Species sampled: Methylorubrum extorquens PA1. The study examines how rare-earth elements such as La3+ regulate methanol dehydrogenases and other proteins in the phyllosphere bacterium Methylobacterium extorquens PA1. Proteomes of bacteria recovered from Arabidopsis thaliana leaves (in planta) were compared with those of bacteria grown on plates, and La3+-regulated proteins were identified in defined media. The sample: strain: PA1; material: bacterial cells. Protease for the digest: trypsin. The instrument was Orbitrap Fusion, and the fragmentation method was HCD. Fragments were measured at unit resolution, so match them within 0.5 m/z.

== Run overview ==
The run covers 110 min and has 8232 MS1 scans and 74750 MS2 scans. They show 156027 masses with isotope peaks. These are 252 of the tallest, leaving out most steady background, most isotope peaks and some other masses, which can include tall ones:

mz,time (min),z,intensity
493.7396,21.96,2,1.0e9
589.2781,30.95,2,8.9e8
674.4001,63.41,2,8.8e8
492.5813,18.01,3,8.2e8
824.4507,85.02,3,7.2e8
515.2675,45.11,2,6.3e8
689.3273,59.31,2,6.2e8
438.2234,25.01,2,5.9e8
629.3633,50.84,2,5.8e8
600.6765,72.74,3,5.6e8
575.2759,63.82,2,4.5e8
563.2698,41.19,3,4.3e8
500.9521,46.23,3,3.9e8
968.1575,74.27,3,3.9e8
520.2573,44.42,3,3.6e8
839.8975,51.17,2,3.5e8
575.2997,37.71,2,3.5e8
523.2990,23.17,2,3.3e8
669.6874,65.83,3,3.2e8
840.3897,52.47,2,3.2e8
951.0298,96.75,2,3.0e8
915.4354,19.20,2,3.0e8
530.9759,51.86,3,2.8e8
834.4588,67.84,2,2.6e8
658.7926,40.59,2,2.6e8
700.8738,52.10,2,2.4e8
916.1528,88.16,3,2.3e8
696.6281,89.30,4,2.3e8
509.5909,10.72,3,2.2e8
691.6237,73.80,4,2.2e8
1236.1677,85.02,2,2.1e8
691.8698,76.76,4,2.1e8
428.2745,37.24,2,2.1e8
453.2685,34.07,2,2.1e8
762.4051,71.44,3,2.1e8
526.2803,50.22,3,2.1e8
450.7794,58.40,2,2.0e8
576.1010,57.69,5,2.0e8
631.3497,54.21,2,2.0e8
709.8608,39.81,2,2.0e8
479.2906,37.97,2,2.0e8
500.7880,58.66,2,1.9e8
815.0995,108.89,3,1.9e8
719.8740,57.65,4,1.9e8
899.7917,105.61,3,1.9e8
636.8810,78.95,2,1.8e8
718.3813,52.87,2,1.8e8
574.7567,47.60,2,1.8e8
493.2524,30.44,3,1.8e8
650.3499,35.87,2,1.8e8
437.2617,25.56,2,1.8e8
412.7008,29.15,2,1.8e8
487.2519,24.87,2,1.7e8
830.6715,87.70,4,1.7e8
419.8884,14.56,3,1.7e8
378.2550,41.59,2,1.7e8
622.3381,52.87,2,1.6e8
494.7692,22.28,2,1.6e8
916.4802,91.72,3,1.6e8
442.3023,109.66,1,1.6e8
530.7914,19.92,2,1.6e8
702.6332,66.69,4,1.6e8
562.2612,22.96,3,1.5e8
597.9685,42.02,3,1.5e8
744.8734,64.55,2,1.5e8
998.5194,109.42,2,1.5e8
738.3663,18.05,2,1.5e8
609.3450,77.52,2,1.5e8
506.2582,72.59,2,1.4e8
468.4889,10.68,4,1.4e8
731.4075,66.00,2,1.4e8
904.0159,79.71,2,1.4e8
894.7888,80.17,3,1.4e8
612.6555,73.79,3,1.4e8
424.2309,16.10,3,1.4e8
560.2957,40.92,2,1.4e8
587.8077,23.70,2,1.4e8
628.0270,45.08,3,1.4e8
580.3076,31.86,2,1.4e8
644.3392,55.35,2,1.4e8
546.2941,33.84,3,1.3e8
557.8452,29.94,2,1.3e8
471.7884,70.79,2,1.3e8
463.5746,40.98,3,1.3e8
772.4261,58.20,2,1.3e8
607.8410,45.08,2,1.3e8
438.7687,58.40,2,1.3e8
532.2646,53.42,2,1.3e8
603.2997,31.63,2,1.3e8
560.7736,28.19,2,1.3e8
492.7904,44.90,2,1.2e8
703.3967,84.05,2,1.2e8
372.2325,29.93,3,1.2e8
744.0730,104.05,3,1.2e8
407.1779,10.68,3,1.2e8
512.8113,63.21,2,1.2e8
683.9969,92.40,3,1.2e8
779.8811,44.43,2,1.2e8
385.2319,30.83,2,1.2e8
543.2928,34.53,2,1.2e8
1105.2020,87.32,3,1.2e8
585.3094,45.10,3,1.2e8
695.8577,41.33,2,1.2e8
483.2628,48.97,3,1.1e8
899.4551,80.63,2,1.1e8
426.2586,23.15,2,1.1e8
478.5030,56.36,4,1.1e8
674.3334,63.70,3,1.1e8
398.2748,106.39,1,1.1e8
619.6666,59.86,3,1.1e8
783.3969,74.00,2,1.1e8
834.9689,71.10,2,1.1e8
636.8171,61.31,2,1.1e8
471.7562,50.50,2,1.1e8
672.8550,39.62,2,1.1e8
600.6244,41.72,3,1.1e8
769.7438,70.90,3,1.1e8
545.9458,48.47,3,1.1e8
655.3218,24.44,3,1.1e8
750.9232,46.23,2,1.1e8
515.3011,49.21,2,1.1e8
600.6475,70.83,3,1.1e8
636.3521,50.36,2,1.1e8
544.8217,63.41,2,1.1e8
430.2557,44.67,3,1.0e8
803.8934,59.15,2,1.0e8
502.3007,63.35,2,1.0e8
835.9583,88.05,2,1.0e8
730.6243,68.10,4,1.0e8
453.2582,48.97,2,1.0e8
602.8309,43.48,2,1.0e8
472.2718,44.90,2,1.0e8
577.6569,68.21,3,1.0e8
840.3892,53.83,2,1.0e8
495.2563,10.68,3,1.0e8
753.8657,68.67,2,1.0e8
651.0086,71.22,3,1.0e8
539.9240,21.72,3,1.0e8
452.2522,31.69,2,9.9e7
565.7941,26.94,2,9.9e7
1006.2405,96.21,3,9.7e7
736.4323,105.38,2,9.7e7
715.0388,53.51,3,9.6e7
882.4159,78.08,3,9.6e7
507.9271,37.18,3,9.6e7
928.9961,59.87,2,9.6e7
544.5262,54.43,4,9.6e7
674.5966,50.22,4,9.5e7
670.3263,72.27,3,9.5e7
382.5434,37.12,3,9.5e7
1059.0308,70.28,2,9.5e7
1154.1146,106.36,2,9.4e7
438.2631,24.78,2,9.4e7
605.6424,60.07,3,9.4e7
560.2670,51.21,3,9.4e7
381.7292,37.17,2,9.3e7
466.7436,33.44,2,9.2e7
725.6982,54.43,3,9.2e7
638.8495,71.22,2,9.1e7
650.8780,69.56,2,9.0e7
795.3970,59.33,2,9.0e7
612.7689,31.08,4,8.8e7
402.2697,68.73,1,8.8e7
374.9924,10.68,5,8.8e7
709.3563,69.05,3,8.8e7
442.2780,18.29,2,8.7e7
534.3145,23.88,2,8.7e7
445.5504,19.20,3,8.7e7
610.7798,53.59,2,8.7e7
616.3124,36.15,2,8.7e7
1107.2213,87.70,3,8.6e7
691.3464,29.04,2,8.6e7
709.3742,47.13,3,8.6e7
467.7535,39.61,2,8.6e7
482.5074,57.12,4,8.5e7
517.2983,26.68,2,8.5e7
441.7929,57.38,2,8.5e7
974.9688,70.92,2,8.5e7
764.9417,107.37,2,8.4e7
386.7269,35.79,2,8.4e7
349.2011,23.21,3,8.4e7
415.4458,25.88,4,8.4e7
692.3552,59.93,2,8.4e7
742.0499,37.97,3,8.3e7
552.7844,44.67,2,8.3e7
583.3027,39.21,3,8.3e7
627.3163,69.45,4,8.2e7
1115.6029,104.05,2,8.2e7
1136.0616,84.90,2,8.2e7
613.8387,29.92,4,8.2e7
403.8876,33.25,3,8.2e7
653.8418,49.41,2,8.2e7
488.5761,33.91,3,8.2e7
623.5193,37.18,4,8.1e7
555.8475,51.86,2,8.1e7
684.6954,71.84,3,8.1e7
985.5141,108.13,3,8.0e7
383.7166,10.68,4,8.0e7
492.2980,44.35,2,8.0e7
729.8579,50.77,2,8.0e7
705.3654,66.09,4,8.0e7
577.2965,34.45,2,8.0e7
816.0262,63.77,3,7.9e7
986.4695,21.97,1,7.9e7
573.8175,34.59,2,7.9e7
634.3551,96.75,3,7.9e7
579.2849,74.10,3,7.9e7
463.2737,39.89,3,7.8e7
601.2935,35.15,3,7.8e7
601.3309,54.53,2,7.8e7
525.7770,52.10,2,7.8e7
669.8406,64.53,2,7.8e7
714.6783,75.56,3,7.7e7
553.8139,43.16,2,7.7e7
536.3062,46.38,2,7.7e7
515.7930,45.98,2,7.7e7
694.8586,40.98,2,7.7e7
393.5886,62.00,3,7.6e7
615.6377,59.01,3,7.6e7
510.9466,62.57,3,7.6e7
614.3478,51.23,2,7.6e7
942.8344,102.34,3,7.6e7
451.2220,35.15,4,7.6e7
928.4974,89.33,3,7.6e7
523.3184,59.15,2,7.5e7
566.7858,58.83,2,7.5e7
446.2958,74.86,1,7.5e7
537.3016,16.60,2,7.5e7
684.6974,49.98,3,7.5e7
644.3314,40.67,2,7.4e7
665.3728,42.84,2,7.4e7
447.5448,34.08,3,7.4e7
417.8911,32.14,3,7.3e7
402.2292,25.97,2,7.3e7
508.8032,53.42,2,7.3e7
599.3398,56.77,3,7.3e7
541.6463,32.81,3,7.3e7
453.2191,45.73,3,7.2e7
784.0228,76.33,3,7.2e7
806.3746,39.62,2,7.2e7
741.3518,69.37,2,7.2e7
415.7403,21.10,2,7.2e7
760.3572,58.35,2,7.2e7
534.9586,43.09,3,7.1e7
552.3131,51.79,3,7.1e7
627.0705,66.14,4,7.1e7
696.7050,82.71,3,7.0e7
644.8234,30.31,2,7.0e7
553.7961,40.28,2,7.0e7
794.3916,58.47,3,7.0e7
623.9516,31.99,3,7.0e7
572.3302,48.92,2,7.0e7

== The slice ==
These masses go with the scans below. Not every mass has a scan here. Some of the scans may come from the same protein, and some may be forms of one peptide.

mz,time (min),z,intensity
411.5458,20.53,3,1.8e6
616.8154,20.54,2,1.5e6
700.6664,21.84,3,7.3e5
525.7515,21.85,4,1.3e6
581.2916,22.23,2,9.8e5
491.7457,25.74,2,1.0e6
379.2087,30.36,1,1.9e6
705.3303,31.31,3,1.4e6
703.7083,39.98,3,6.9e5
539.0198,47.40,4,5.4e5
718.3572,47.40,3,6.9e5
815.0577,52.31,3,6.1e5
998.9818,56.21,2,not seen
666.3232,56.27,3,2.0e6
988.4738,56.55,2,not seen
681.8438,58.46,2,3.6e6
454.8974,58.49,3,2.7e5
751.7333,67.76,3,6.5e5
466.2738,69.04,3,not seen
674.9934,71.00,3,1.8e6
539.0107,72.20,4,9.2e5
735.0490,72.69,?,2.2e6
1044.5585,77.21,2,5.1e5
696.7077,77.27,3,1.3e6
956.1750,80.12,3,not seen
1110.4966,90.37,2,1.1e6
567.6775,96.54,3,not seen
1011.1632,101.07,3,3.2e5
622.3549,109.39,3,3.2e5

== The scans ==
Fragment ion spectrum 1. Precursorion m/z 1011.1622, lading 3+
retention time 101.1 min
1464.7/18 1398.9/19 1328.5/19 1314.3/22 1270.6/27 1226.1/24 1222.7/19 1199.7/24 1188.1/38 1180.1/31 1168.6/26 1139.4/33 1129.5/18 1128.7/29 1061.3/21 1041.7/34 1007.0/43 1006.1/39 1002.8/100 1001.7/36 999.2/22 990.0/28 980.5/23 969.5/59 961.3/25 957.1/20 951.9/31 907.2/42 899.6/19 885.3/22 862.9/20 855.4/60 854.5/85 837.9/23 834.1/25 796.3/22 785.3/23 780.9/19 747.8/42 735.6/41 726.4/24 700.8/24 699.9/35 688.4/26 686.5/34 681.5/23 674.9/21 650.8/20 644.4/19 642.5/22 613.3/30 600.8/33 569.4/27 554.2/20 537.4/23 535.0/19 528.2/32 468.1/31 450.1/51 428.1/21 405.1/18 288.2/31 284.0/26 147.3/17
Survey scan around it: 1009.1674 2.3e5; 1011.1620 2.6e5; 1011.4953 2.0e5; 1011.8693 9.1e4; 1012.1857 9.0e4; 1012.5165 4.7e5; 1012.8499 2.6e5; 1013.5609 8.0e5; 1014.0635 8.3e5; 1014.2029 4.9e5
Sequence: SRPSLDDLDEAAQATLC[Carbamidomethyl]FADPAPMGLIR picked at isotope +1
Posterior probability: 90%
Source protein: Uncharacterized protein (KEC54_08730, A0AAX3WJ37, Methylorubrum extorquens)
Assignments: 288.2 [y2], 428.1 [y8^2 or b4], 686.5 [y6], 699.9 [b13^2], 726.4 [b14-H2O^2], 735.6 [b14^2], 854.5 [y8], 855.4 [y8 M+1], 951.9 [y18^2], 969.5 [y9], 1128.7 [b10 or b21-H2O^2], 1188.1 [y22^2], 1199.7 [b11], 1270.6 [b12], 1398.9 [b13]

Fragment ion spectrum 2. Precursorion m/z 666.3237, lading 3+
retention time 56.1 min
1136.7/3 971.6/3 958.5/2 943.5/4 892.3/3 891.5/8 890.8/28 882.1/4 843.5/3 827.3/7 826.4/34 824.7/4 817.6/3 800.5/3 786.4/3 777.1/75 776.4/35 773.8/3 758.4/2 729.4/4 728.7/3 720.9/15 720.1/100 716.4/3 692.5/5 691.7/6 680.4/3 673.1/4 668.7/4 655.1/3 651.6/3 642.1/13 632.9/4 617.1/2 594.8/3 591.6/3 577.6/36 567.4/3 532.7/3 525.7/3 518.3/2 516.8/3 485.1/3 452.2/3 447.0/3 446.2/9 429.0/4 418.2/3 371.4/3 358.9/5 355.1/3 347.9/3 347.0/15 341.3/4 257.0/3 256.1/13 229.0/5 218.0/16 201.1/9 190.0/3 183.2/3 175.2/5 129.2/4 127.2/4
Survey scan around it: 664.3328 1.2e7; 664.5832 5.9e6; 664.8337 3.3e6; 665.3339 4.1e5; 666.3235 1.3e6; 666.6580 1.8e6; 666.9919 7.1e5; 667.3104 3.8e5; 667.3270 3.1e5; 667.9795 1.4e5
Sequence: GC[Carbamidomethyl]EVIGVEPGRDYATFAR
Posterior probability: 99%
Source protein: Class I SAM-dependent methyltransferase (KEC54_08535, A0AAX3WLL0, Methylorubrum extorquens)
Assignments: 175.2 [y1], 190.0 [a2], 201.1 [b2-NH3], 218.0 [b2], 347.0 [b3], 446.2 [b4], 447.0 [b4 M+1], 577.6 [y10^2 or b11^2], 642.1 [y11^2], 720.1 [y13^2], 776.4 [y14^2], 826.4 [y15^2 or b8-H2O], 843.5 [y7], 890.8 [y16^2]

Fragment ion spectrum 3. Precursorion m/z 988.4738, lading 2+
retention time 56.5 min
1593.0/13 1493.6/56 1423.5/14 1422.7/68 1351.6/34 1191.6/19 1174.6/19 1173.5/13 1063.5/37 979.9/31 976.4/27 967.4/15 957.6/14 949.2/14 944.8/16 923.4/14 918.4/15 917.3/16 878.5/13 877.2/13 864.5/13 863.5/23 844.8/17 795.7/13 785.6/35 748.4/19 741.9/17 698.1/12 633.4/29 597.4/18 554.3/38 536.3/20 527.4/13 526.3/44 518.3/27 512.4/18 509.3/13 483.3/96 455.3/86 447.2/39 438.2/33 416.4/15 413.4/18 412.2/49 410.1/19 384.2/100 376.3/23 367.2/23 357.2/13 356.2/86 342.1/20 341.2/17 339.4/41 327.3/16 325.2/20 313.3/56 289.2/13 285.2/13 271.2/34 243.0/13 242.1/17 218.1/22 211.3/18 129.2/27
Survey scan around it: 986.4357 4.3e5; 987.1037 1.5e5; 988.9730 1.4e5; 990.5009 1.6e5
Sequence: AAAGLVAAC[Carbamidomethyl]QSLDDDAASAAK
Posterior probability: 99%
Source protein: Uncharacterized protein (KEC54_08730, A0AAX3WJ37, Methylorubrum extorquens)
Assignments: 129.2 [y1-H2O], 218.1 [y2], 271.2 [b4], 289.2 [y3], 356.2 [a5], 376.3 [y4], 384.2 [b5], 447.2 [y5], 455.3 [a6], 483.3 [b6], 518.3 [y6], 526.3 [a7], 536.3 [b7-H2O], 554.3 [b7], 597.4 [a8], 633.4 [y7], 748.4 [y8], 785.6 [b9], 863.5 [y9], 864.5 [y9 M+1], 976.4 [y10], 979.9 [prec-H2O^2], 1063.5 [y11], 1173.5 [y12-H2O], 1174.6 [y12-NH3], 1191.6 [y12], 1351.6 [y13], 1422.7 [y14], 1423.5 [y14 M+1], 1493.6 [y15], 1593.0 [y16]

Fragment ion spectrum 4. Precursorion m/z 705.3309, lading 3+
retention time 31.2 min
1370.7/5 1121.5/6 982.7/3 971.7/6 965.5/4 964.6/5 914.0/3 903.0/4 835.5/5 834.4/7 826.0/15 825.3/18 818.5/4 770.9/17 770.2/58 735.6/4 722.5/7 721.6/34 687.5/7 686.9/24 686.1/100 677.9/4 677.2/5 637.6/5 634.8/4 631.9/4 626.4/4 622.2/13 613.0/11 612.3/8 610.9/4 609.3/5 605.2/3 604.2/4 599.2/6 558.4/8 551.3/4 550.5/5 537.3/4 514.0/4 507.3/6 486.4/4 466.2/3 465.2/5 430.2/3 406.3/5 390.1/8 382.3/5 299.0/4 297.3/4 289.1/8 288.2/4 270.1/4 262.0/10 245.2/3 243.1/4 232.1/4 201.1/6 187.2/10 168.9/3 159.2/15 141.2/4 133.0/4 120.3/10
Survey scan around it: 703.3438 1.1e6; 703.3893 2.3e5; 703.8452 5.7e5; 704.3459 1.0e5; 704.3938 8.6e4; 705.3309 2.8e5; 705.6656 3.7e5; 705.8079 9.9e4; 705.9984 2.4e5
Sequence: SVTC[Carbamidomethyl]QPAPGSSAHIC[Carbamidomethyl]TVEGR
Posterior probability: 90%
Source protein: Nuclease (KEC54_09025, A0AAX3WJB1, Methylorubrum extorquens)
Assignments: 159.2 [a2], 187.2 [b2], 288.2 [b3], 289.1 [b5^2], 486.4 [y8^2], 558.4 [b5-H2O], 686.1 [y13^2], 721.6 [y14^2 or y6], 770.2 [y15^2], 825.3 [y16-H2O^2], 914.0 [y17^2], 964.6 [y18^2], 971.7 [y8], 1370.7 [y13]

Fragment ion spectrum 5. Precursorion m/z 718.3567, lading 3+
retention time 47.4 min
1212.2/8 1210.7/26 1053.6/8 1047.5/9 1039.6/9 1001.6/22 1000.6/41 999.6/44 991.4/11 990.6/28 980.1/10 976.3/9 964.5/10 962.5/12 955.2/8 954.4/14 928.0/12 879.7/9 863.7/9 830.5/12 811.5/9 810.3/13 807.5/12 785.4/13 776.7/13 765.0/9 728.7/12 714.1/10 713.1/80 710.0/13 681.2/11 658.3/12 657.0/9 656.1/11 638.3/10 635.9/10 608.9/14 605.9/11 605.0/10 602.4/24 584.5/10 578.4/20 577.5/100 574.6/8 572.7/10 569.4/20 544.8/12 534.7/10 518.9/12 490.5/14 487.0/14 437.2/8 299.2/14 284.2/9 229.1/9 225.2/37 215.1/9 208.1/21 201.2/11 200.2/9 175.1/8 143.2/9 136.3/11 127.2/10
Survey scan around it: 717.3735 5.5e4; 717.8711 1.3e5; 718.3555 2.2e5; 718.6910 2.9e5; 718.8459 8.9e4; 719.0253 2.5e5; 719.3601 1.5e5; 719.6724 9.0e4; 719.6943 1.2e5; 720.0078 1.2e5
Against scan 2, this peptide measures about 156.10 Da heavier. Recurring here: scan 2's y1 and y14^2. Shifted by that mass: that scan's b4 to 602.4 (b5 here), y7 to 999.6 (y8 here).
Sequence: RGC[Carbamidomethyl]EVIGVEPGRDYATFAR
Posterior probability: 90%
Source protein: Class I SAM-dependent methyltransferase (KEC54_08535, A0AAX3WLL0, Methylorubrum extorquens)
Assignments: 136.3 [imm. Y], 175.1 [y1], 577.5 [y10^2], 602.4 [b5], 656.1 [b12^2], 776.7 [y14^2], 830.5 [b15^2], 954.4 [b17^2], 999.6 [y8]

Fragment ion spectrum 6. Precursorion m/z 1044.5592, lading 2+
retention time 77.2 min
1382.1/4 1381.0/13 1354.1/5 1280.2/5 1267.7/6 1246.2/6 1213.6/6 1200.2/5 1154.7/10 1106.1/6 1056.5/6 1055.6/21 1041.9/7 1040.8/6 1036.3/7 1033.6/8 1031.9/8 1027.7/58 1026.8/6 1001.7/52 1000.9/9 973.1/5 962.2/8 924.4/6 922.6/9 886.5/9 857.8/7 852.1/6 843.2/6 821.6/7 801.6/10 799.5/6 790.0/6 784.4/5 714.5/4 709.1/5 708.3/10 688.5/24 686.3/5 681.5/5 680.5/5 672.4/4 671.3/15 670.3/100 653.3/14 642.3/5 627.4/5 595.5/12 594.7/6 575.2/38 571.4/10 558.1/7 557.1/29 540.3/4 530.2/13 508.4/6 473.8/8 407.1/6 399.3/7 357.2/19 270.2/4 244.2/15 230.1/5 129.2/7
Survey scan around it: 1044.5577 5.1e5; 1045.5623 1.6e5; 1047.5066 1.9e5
Sequence: DNVEHLLLVGGPNDVVIER
Posterior probability: 90%
Source protein: Flagellar biosynthesis protein FliO (KEC54_14715, A0AAX3W8U3, Methylorubrum extorquens)
Assignments: 230.1 [b2], 399.3 [y3-H2O], 595.5 [b5], 680.5 [a6], 708.3 [b6], 709.1 [b6 M+1], 821.6 [b7], 1033.6 [b9], 1055.6 [y10], 1056.5 [y10 M+1], 1154.7 [y11], 1267.7 [y12], 1381.0 [y13], 1382.1 [y13 M+1]

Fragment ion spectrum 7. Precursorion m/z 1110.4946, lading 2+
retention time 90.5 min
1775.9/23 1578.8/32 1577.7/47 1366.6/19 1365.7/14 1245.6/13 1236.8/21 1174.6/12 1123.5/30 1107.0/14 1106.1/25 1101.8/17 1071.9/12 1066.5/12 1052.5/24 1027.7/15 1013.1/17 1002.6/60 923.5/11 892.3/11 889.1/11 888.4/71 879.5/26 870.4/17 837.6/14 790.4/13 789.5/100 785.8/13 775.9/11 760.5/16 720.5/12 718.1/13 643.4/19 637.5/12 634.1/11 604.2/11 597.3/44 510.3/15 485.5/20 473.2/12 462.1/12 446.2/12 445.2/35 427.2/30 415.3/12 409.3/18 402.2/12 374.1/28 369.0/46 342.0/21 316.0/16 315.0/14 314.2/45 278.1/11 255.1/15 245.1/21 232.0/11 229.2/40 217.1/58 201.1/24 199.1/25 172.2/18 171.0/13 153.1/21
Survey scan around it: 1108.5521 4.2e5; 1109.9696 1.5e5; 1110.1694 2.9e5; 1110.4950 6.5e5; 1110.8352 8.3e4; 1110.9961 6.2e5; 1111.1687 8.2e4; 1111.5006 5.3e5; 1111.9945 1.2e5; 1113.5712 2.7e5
Sequence: TDPMPTPDELAEYYSTAYR
Posterior probability: 99%
Source protein: Class I SAM-dependent methyltransferase (KEC54_08535, A0AAX3WLL0, Methylorubrum extorquens)
Assignments: 199.1 [b2-H2O], 217.1 [b2], 314.2 [b3], 409.3 [y3], 427.2 [b4-H2O], 445.2 [b4], 446.2 [b4 M+1], 510.3 [y4], 597.3 [y5], 643.4 [b6], 760.5 [y6], 789.5 [y13^2], 879.5 [y15-H2O^2], 888.4 [y15^2], 923.5 [y7], 1002.6 [y17^2], 1052.5 [y8], 1101.8 [prec-H2O^2], 1123.5 [y9], 1365.7 [y11], 1577.7 [y13], 1578.8 [y13 M+1], 1775.9 [y15]

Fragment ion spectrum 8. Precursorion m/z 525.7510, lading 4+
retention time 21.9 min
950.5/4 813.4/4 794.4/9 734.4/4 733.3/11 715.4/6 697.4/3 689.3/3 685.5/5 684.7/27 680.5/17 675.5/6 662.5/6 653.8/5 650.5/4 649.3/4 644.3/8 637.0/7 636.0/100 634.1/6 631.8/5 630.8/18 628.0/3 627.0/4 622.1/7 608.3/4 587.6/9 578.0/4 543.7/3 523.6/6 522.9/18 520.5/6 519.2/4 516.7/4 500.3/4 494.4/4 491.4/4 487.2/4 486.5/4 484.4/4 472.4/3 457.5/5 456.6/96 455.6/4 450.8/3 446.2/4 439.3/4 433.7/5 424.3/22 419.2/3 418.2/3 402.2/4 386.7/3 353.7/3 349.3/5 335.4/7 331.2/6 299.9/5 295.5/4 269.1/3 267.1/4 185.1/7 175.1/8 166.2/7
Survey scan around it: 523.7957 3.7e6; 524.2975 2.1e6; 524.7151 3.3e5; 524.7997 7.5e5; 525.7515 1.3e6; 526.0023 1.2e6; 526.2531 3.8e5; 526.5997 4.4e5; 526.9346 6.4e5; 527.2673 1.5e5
Sequence: SKDETTAPPEAPVSEDDRR
Posterior probability: 99%
Source protein: Nuclease (KEC54_09025, A0AAX3WJB1, Methylorubrum extorquens)
Assignments: 175.1 [y1], 424.3 [y11^3], 446.2 [y3], 456.6 [y12^3], 522.9 [y9^2], 587.6 [y10^2], 636.0 [y11^2], 644.3 [b6-H2O], 684.7 [y12^2], 733.3 [b7], 734.4 [b7 M+1], 813.4 [b8-NH3]

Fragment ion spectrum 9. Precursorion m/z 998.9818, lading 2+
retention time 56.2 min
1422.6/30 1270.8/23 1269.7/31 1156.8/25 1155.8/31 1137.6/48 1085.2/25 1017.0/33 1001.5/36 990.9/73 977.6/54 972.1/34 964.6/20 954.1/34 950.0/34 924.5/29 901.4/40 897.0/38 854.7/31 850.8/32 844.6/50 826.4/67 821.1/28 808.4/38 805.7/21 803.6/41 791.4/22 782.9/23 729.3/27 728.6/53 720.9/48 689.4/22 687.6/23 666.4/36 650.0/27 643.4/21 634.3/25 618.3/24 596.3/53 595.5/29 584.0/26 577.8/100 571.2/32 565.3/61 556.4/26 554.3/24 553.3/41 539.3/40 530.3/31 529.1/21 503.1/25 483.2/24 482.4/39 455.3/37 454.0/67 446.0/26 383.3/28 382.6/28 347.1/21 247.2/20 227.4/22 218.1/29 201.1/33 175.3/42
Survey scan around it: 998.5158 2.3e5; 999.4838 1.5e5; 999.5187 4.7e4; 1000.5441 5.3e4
The same neutral mass as scan 2, in a different charge state and at about the same time. Recurring here: that scan's b2, b3 and y1.
Sequence: GC[Carbamidomethyl]EVIGVEPGRDYATFAR
Posterior probability: 99%
Source protein: Class I SAM-dependent methyltransferase (KEC54_08535, A0AAX3WLL0, Methylorubrum extorquens)
Assignments: 175.3 [y1], 218.1 [b2], 347.1 [b3], 529.1 [y9^2], 565.3 [y5], 687.6 [a7], 728.6 [y6], 844.6 [b8], 990.9 [prec-NH3^2], 1269.7 [b12], 1270.8 [b12 M+1]

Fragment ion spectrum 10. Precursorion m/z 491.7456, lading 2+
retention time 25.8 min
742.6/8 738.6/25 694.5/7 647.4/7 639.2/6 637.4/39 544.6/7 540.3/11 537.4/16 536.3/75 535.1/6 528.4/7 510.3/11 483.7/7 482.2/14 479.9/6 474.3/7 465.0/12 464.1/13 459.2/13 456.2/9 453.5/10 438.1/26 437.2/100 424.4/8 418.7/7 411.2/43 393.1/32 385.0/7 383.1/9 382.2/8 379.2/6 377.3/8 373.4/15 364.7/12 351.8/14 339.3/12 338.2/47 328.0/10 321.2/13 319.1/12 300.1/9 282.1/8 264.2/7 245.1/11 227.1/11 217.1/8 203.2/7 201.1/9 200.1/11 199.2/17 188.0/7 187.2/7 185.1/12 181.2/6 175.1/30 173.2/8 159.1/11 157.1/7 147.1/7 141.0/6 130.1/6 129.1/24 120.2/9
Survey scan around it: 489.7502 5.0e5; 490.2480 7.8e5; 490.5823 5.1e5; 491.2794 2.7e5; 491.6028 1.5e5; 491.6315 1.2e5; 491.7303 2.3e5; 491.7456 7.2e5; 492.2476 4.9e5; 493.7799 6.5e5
Sequence: EDTTVVYR
Posterior probability: 99%
Source protein: Class I SAM-dependent methyltransferase (KEC54_08535, A0AAX3WLL0, Methylorubrum extorquens)
Assignments: 157.1 [y1-H2O], 175.1 [y1], 217.1 [a2], 227.1 [b2-H2O], 245.1 [b2], 319.1 [y5^2], 321.2 [y2-NH3], 328.0 [b3-H2O], 338.2 [y2], 437.2 [y3], 438.1 [y3 M+1], 536.3 [y4], 537.4 [y4 M+1], 637.4 [y5]

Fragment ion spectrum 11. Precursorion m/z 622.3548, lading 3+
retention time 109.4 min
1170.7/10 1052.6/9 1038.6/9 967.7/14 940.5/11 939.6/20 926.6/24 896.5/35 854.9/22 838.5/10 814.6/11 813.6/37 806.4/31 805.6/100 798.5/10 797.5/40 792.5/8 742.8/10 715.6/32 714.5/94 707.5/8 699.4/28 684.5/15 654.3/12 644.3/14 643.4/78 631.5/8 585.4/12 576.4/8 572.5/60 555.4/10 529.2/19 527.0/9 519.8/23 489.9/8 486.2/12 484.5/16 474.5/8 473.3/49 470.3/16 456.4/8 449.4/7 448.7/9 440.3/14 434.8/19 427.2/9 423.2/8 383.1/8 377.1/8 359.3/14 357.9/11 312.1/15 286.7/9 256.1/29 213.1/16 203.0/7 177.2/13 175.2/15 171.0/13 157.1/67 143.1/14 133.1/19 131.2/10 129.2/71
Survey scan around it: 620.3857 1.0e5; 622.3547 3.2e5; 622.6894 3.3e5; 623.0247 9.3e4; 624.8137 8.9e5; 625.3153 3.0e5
Sequence: [Carbamyl]-IVPDVKDEIVAAVNALR
Posterior probability: 85%
Source protein: Competence/damage-inducible protein A (KEC54_01780, A0AAX3WIQ2, Methylorubrum extorquens)
Assignments: 129.2 [a1], 157.1 [b1], 175.2 [y1], 256.1 [b2], 286.7 [y5^2], 357.9 [y7^2], 359.3 [y3], 440.3 [a4], 456.4 [y4-NH3], 470.3 [b8^2], 473.3 [y4], 527.0 [b9^2], 555.4 [y5-NH3], 572.5 [y5], 576.4 [b10^2], 643.4 [y6], 644.3 [y6 M+1], 699.4 [y13^2], 714.5 [y7], 715.6 [y7 M+1], 792.5 [b7-H2O], 805.6 [y15^2], 813.6 [y8], 814.6 [y8 M+1], 854.9 [y16^2], 926.6 [y9], 939.6 [b8], 940.5 [b8 M+1], 1052.6 [b9], 1170.7 [y11]

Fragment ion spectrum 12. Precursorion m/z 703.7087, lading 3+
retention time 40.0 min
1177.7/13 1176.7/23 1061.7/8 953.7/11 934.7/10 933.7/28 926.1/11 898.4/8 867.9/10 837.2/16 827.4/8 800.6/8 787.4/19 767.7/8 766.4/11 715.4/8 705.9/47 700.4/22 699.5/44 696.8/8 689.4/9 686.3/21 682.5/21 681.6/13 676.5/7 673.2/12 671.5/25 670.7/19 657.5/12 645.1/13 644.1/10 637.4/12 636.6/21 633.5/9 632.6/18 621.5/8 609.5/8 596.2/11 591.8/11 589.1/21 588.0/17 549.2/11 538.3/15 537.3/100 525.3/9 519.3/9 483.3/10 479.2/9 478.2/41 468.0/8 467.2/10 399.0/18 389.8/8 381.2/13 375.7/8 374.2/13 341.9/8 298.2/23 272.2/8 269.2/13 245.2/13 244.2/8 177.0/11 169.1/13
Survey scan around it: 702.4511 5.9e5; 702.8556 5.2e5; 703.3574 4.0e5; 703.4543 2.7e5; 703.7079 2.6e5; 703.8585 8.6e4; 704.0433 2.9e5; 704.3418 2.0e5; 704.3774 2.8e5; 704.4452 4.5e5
Sequence: RPSSAVTPPPADPAEVPPPAR
Posterior probability: 90%
Source protein: Flagellar biosynthesis protein FliO (KEC54_14715, A0AAX3W8U3, Methylorubrum extorquens)
Assignments: 269.2 [y5^2], 399.0 [b8^2], 519.3 [y5-H2O], 537.3 [y5], 538.3 [y5 M+1], 589.1 [b12^2], 636.6 [y6], 657.5 [y13^2], 671.5 [a7], 673.2 [b14^2], 682.5 [b7-NH3], 696.8 [y14-H2O^2], 699.5 [b7], 700.4 [b7 M+1], 705.9 [y14^2], 933.7 [y9], 934.7 [y9 M+1], 1061.7 [b11], 1176.7 [b12], 1177.7 [b12 M+1]

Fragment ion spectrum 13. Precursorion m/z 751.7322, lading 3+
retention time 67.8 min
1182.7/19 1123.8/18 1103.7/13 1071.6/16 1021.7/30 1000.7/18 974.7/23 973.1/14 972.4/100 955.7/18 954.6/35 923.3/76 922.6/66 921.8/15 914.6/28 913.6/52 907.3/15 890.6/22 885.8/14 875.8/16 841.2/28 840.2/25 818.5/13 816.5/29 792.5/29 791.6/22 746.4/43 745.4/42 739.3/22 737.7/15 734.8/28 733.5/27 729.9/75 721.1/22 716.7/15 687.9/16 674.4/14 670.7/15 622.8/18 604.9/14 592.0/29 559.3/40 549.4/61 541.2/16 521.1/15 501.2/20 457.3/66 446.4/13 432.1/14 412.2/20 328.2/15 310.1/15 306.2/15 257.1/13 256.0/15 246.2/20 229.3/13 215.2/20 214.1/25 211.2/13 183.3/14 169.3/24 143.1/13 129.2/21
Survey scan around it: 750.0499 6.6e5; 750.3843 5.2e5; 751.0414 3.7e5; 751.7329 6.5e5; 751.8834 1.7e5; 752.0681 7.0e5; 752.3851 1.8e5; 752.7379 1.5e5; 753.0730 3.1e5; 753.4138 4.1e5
Sequence: AAALLRENDLDASPASVIEAAR
Posterior probability: 99%
Source protein: Uncharacterized protein (KEC54_08730, A0AAX3WJ37, Methylorubrum extorquens)
Assignments: 143.1 [b2], 214.1 [b3], 246.2 [y2], 446.4 [y4], 457.3 [y9^2], 559.3 [y5], 592.0 [b11^2], 745.4 [y7], 816.5 [y8], 907.3 [y17^2], 913.6 [y9], 914.6 [y9 M+1], 954.6 [b9], 955.7 [b9 M+1], 1000.7 [y10], 1071.6 [y11], 1182.7 [b11]

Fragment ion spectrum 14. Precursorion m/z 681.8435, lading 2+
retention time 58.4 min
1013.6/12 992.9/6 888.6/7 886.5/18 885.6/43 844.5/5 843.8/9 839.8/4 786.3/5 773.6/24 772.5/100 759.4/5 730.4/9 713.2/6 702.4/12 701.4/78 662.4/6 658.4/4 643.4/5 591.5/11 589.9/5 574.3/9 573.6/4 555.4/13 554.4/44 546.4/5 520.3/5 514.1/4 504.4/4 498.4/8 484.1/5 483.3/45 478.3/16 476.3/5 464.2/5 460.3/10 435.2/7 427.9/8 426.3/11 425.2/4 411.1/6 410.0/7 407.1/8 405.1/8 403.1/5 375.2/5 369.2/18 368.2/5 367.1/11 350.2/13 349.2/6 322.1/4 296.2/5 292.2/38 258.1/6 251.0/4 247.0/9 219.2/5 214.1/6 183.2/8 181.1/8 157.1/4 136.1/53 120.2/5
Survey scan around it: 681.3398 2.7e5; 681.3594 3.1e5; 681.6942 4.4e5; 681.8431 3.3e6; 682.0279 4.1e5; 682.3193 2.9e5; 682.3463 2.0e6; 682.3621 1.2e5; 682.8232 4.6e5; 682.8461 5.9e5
Sequence: ADYQLAFAGGPPR
Posterior probability: 99%
Source protein: Class I SAM-dependent methyltransferase (KEC54_08535, A0AAX3WLL0, Methylorubrum extorquens)
Assignments: 120.2 [imm. F], 136.1 [imm. Y], 157.1 [y1-H2O], 322.1 [a3], 350.2 [b3], 369.2 [y3], 426.3 [y4], 460.3 [b4-H2O], 478.3 [b4], 483.3 [y5], 484.1 [y5 M+1], 554.4 [y6], 555.4 [y6 M+1], 574.3 [b5-NH3], 591.5 [b5], 662.4 [b6], 701.4 [y7], 702.4 [y7 M+1], 772.5 [y8], 773.6 [y8 M+1], 885.6 [y9], 886.5 [y9 M+1], 1013.6 [y10]

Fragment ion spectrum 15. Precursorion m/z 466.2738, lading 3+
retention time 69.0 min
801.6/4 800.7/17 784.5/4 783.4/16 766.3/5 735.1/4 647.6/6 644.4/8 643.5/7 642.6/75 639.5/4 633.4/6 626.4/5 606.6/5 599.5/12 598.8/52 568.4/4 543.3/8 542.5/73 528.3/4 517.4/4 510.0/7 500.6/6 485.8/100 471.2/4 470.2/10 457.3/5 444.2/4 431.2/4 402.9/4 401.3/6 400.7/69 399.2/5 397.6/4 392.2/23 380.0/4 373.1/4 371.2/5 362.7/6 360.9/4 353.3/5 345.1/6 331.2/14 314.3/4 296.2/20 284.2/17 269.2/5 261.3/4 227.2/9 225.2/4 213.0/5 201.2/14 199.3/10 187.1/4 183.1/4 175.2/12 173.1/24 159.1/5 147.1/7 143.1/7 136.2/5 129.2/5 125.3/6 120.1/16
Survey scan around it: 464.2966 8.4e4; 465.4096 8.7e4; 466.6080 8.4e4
Sequence: LSLIGIPWGERR
Posterior probability: 99%
Source protein: Uncharacterized protein (KEC54_08730, A0AAX3WJ37, Methylorubrum extorquens)
Assignments: 159.1 [imm. W], 173.1 [a2], 175.2 [y1], 183.1 [b2-H2O], 201.2 [b2], 296.2 [b3-H2O], 331.2 [y2], 400.7 [y6^2], 457.3 [y7^2], 485.8 [y8^2], 517.4 [y4], 542.5 [y9^2], 598.8 [y10^2], 642.6 [y11^2], 783.4 [y6-NH3], 784.5 [y6-NH3 M+1], 800.7 [y6], 801.6 [y6 M+1]

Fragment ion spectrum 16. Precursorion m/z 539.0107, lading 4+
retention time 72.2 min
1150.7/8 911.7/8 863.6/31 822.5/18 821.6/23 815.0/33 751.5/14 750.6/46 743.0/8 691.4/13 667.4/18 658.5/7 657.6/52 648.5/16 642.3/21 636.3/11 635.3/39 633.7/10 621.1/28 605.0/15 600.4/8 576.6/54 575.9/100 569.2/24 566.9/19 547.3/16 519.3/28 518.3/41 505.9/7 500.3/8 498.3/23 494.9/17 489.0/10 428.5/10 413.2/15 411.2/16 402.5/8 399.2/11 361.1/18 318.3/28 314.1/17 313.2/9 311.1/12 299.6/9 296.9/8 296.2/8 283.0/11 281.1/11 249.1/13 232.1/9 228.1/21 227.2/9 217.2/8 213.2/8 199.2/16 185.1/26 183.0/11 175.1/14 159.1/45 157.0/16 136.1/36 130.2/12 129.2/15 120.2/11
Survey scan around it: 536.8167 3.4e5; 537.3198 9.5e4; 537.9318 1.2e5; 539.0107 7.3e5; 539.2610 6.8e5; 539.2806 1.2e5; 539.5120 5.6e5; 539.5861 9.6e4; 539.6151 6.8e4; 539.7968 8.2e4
Sequence: AGVLSPEWYDTLWHHEGR
Posterior probability: 99%
Source protein: Uncharacterized protein (KEC54_08730, A0AAX3WJ37, Methylorubrum extorquens)
Assignments: 129.2 [b2], 136.1 [imm. Y], 159.1 [imm. W], 175.1 [y1], 228.1 [b3], 232.1 [y2], 313.2 [a4], 318.3 [y5^2], 361.1 [y3], 411.2 [y6^2 or b5-NH3], 498.3 [y4], 518.3 [y8^2], 575.9 [y9^2], 635.3 [y5], 657.6 [y10^2], 750.6 [y11^2], 815.0 [y12^2], 821.6 [y6], 863.6 [y13^2], 1150.7 [y9]

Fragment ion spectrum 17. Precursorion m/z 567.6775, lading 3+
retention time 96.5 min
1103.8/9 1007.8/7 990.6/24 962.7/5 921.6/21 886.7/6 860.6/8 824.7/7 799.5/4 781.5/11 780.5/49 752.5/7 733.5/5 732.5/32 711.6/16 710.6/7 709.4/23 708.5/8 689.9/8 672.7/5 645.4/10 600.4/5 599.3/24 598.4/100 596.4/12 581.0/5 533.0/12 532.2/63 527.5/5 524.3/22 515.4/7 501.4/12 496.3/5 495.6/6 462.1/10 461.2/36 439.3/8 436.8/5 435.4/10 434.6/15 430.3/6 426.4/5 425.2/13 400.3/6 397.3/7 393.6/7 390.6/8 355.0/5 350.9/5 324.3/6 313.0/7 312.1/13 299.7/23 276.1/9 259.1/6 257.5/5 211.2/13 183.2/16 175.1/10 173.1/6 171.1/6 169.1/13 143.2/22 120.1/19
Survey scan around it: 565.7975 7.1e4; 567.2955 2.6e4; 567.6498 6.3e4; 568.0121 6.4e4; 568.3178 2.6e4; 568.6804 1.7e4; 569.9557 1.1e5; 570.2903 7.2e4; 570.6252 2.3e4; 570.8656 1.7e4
Sequence: unassigned

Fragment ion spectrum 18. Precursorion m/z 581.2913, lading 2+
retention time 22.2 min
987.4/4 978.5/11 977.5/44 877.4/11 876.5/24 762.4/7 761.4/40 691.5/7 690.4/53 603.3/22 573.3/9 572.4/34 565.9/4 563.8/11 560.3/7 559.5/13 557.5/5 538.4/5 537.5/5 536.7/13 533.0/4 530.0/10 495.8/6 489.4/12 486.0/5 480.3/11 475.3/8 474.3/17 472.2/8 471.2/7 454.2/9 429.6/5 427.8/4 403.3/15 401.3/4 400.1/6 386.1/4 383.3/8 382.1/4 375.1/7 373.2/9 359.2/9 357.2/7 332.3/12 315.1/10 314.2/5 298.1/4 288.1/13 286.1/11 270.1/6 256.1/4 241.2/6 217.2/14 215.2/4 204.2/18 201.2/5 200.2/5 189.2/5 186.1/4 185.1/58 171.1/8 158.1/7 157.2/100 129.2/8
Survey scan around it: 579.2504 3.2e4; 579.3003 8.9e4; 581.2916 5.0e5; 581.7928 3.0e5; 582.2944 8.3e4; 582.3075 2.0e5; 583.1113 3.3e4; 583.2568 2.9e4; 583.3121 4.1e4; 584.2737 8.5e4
Sequence: ALTDASEAAQGK
Posterior probability: 99%
Source protein: Flagellar motor protein MotB (Modular protein) (TK0001_3509, A0A2N9ARY2, Methylorubrum extorquens)
Assignments: 157.2 [a2], 185.1 [b2], 204.2 [y2], 286.1 [b3], 314.2 [y3-H2O], 315.1 [y3-NH3], 332.3 [y3], 373.2 [a4], 383.3 [b4-H2O], 401.3 [b4], 403.3 [y4], 454.2 [b5-H2O], 472.2 [b5], 474.3 [y5], 480.3 [y10-H2O^2], 489.4 [y10^2], 572.4 [prec-H2O^2], 603.3 [y6], 690.4 [y7], 691.5 [y7 M+1], 761.4 [y8], 762.4 [y8 M+1], 876.5 [y9], 877.4 [y9 M+1], 977.5 [y10], 978.5 [y10 M+1]

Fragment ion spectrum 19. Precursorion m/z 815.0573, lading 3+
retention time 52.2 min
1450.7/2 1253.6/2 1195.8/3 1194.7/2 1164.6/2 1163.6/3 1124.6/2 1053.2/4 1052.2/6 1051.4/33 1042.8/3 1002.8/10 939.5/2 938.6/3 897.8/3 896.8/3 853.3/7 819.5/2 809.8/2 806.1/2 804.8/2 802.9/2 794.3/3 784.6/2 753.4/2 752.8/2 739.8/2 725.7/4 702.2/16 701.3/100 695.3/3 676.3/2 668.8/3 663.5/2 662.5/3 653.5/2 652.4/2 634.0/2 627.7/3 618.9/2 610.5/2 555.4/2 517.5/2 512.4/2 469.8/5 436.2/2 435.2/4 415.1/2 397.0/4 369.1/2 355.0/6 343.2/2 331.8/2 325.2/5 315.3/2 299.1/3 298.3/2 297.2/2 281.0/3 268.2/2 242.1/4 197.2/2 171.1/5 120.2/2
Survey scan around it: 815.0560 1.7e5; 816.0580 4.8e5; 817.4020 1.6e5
Sequence: LGATPPDSPGTPVEADFEAQC[Carbamidomethyl]KR
Posterior probability: 99%
Source protein: Uncharacterized protein (KEC54_08730, A0AAX3WJ37, Methylorubrum extorquens)
Assignments: 120.2 [imm. F], 171.1 [b2], 242.1 [b3], 325.2 [b4-H2O], 469.8 [y7^2], 652.4 [b7], 662.5 [y5], 663.5 [y5 M+1], 701.3 [y19^3], 725.7 [y12^2], 753.4 [b16^2], 938.6 [y7], 939.5 [y7 M+1], 1002.8 [y18^2], 1051.4 [y19^2], 1253.6 [y10]

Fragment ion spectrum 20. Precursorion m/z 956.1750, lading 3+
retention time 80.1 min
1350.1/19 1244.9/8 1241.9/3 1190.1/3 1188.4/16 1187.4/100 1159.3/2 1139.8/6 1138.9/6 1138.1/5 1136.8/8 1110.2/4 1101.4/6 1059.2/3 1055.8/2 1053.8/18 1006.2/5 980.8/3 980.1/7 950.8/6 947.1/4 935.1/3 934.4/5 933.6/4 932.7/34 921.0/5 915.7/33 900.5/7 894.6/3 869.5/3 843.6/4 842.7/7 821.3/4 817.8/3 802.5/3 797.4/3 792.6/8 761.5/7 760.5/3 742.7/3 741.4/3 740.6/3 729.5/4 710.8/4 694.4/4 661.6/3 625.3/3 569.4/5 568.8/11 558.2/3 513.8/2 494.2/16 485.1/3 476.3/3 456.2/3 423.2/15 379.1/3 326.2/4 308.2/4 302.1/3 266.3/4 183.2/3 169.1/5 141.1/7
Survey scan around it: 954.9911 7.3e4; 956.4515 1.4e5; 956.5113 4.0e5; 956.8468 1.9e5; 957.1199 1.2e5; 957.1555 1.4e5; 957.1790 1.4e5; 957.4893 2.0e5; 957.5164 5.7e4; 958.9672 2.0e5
Sequence: APPLDPGLFEPEALPADAPARPVSPVSR
Posterior probability: 99%
Source protein: Flagellar biosynthesis protein FliO (KEC54_14715, A0AAX3W8U3, Methylorubrum extorquens)
Assignments: 141.1 [a2], 169.1 [b2], 266.3 [b3], 379.1 [b4], 476.3 [b5-H2O], 494.2 [b5], 568.8 [y11^2], 761.5 [b8], 802.5 [y16^2], 915.7 [y18^2], 932.7 [y27^3], 980.1 [y19^2], 1053.8 [y20^2], 1110.2 [y21^2], 1136.8 [y11], 1187.4 [y23^2], 1244.9 [y24^2 or b25-H2O^2], 1350.1 [y26^2]

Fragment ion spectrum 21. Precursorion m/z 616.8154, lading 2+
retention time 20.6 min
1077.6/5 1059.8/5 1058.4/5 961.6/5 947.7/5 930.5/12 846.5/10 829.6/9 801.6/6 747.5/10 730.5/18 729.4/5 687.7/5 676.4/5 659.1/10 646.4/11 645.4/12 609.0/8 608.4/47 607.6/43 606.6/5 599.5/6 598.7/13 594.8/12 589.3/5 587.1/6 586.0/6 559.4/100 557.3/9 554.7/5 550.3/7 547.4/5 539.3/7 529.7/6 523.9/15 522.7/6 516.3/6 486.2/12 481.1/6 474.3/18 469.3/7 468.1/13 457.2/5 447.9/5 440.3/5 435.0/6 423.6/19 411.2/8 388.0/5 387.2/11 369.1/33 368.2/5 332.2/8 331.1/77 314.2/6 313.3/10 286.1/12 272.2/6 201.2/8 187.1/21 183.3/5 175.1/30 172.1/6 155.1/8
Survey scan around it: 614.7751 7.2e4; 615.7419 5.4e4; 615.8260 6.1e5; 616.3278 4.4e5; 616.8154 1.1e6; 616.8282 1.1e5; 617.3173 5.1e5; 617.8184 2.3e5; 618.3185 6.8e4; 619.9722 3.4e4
Sequence: DAVTVAETDRR
Posterior probability: 99%
Source protein: Class I SAM-dependent methyltransferase (KEC54_08535, A0AAX3WLL0, Methylorubrum extorquens)
Assignments: 175.1 [y1], 187.1 [b2], 286.1 [b3], 313.3 [y2-H2O], 331.1 [y2], 369.1 [b4-H2O], 387.2 [b4], 474.3 [y8^2], 486.2 [b5], 523.9 [y9^2], 539.3 [b6-H2O], 547.4 [y4], 557.3 [b6], 559.4 [y10^2], 607.6 [prec-H2O^2], 676.4 [y5], 729.4 [y6-H2O], 747.5 [y6], 846.5 [y7], 930.5 [y8-NH3], 1058.4 [b10]

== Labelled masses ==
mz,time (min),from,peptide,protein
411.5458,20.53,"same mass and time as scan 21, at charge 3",DAVTVAETDRR,Class I SAM-dependent methyltransferase (A0AAX3WLL0)
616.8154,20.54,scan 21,DAVTVAETDRR,Class I SAM-dependent methyltransferase (A0AAX3WLL0)
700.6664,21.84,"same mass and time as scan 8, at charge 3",SKDETTAPPEAPVSEDDRR,Nuclease (A0AAX3WJB1)
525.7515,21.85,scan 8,SKDETTAPPEAPVSEDDRR,Nuclease (A0AAX3WJB1)
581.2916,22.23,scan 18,ALTDASEAAQGK,Flagellar motor protein MotB (Modular protein) (A0A2N9ARY2)
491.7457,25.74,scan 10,EDTTVVYR,Class I SAM-dependent methyltransferase (A0AAX3WLL0)
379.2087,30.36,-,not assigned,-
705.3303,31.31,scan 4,SVTC[Carbamidomethyl]QPAPGSSAHIC[Carbamidomethyl]TVEGR,Nuclease (A0AAX3WJB1)
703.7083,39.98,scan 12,RPSSAVTPPPADPAEVPPPAR,Flagellar biosynthesis protein FliO (A0AAX3W8U3)
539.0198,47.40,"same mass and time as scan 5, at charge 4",RGC[Carbamidomethyl]EVIGVEPGRDYATFAR,Class I SAM-dependent methyltransferase (A0AAX3WLL0)
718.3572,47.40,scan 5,RGC[Carbamidomethyl]EVIGVEPGRDYATFAR,Class I SAM-dependent methyltransferase (A0AAX3WLL0)
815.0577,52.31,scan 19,LGATPPDSPGTPVEADFEAQC[Carbamidomethyl]KR,Uncharacterized protein (A0AAX3WJ37)
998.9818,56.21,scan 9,GC[Carbamidomethyl]EVIGVEPGRDYATFAR,Class I SAM-dependent methyltransferase (A0AAX3WLL0)
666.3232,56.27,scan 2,GC[Carbamidomethyl]EVIGVEPGRDYATFAR,Class I SAM-dependent methyltransferase (A0AAX3WLL0)
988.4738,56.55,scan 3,AAAGLVAAC[Carbamidomethyl]QSLDDDAASAAK,Uncharacterized protein (A0AAX3WJ37)
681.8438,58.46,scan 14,ADYQLAFAGGPPR,Class I SAM-dependent methyltransferase (A0AAX3WLL0)
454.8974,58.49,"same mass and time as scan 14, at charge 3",ADYQLAFAGGPPR,Class I SAM-dependent methyltransferase (A0AAX3WLL0)
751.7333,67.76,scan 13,AAALLRENDLDASPASVIEAAR,Uncharacterized protein (A0AAX3WJ37)
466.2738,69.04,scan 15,LSLIGIPWGERR,Uncharacterized protein (A0AAX3WJ37)
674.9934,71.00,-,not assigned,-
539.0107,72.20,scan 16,AGVLSPEWYDTLWHHEGR,Uncharacterized protein (A0AAX3WJ37)
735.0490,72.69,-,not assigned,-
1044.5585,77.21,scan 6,DNVEHLLLVGGPNDVVIER,Flagellar biosynthesis protein FliO (A0AAX3W8U3)
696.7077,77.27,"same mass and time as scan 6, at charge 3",DNVEHLLLVGGPNDVVIER,Flagellar biosynthesis protein FliO (A0AAX3W8U3)
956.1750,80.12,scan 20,APPLDPGLFEPEALPADAPARPVSPVSR,Flagellar biosynthesis protein FliO (A0AAX3W8U3)
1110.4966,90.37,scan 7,TDPMPTPDELAEYYSTAYR,Class I SAM-dependent methyltransferase (A0AAX3WLL0)
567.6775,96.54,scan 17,not assigned,-
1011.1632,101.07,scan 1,SRPSLDDLDEAAQATLC[Carbamidomethyl]FADPAPMGLIR picked at isotope +1,Uncharacterized protein (A0AAX3WJ37)
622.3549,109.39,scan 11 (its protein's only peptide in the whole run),[Carbamyl]-IVPDVKDEIVAAVNALR,Competence/damage-inducible protein A (A0AAX3WIQ2) (rests on one peptide)

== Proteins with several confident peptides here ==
- Scans 1, 3, 13, 15, 16 and 19: 6 peptides of Uncharacterized protein (KEC54_08730, A0AAX3WJ37, Methylorubrum extorquens). These scans cover residues 281-298, 307-328, 340-367, 376-398, 429-440 and 566-586 of its 773 residues.
- Scans 2, 5, 7, 9, 10, 14 and 21: 6 peptides of Class I SAM-dependent methyltransferase (KEC54_08535, A0AAX3WLL0, Methylorubrum extorquens). These scans cover residues 33-43, 60-91, 135-153 and 256-263 of its 323 residues.
- Scans 4 and 8: 2 peptides of Nuclease (KEC54_09025, A0AAX3WJB1, Methylorubrum extorquens). These scans cover residues 11-29 and 378-397 of its 436 residues.
- Scans 6, 12 and 20: 3 peptides of Flagellar biosynthesis protein FliO (KEC54_14715, A0AAX3W8U3, Methylorubrum extorquens). These scans cover residues 107-125, 190-217 and 285-305 of its 439 residues.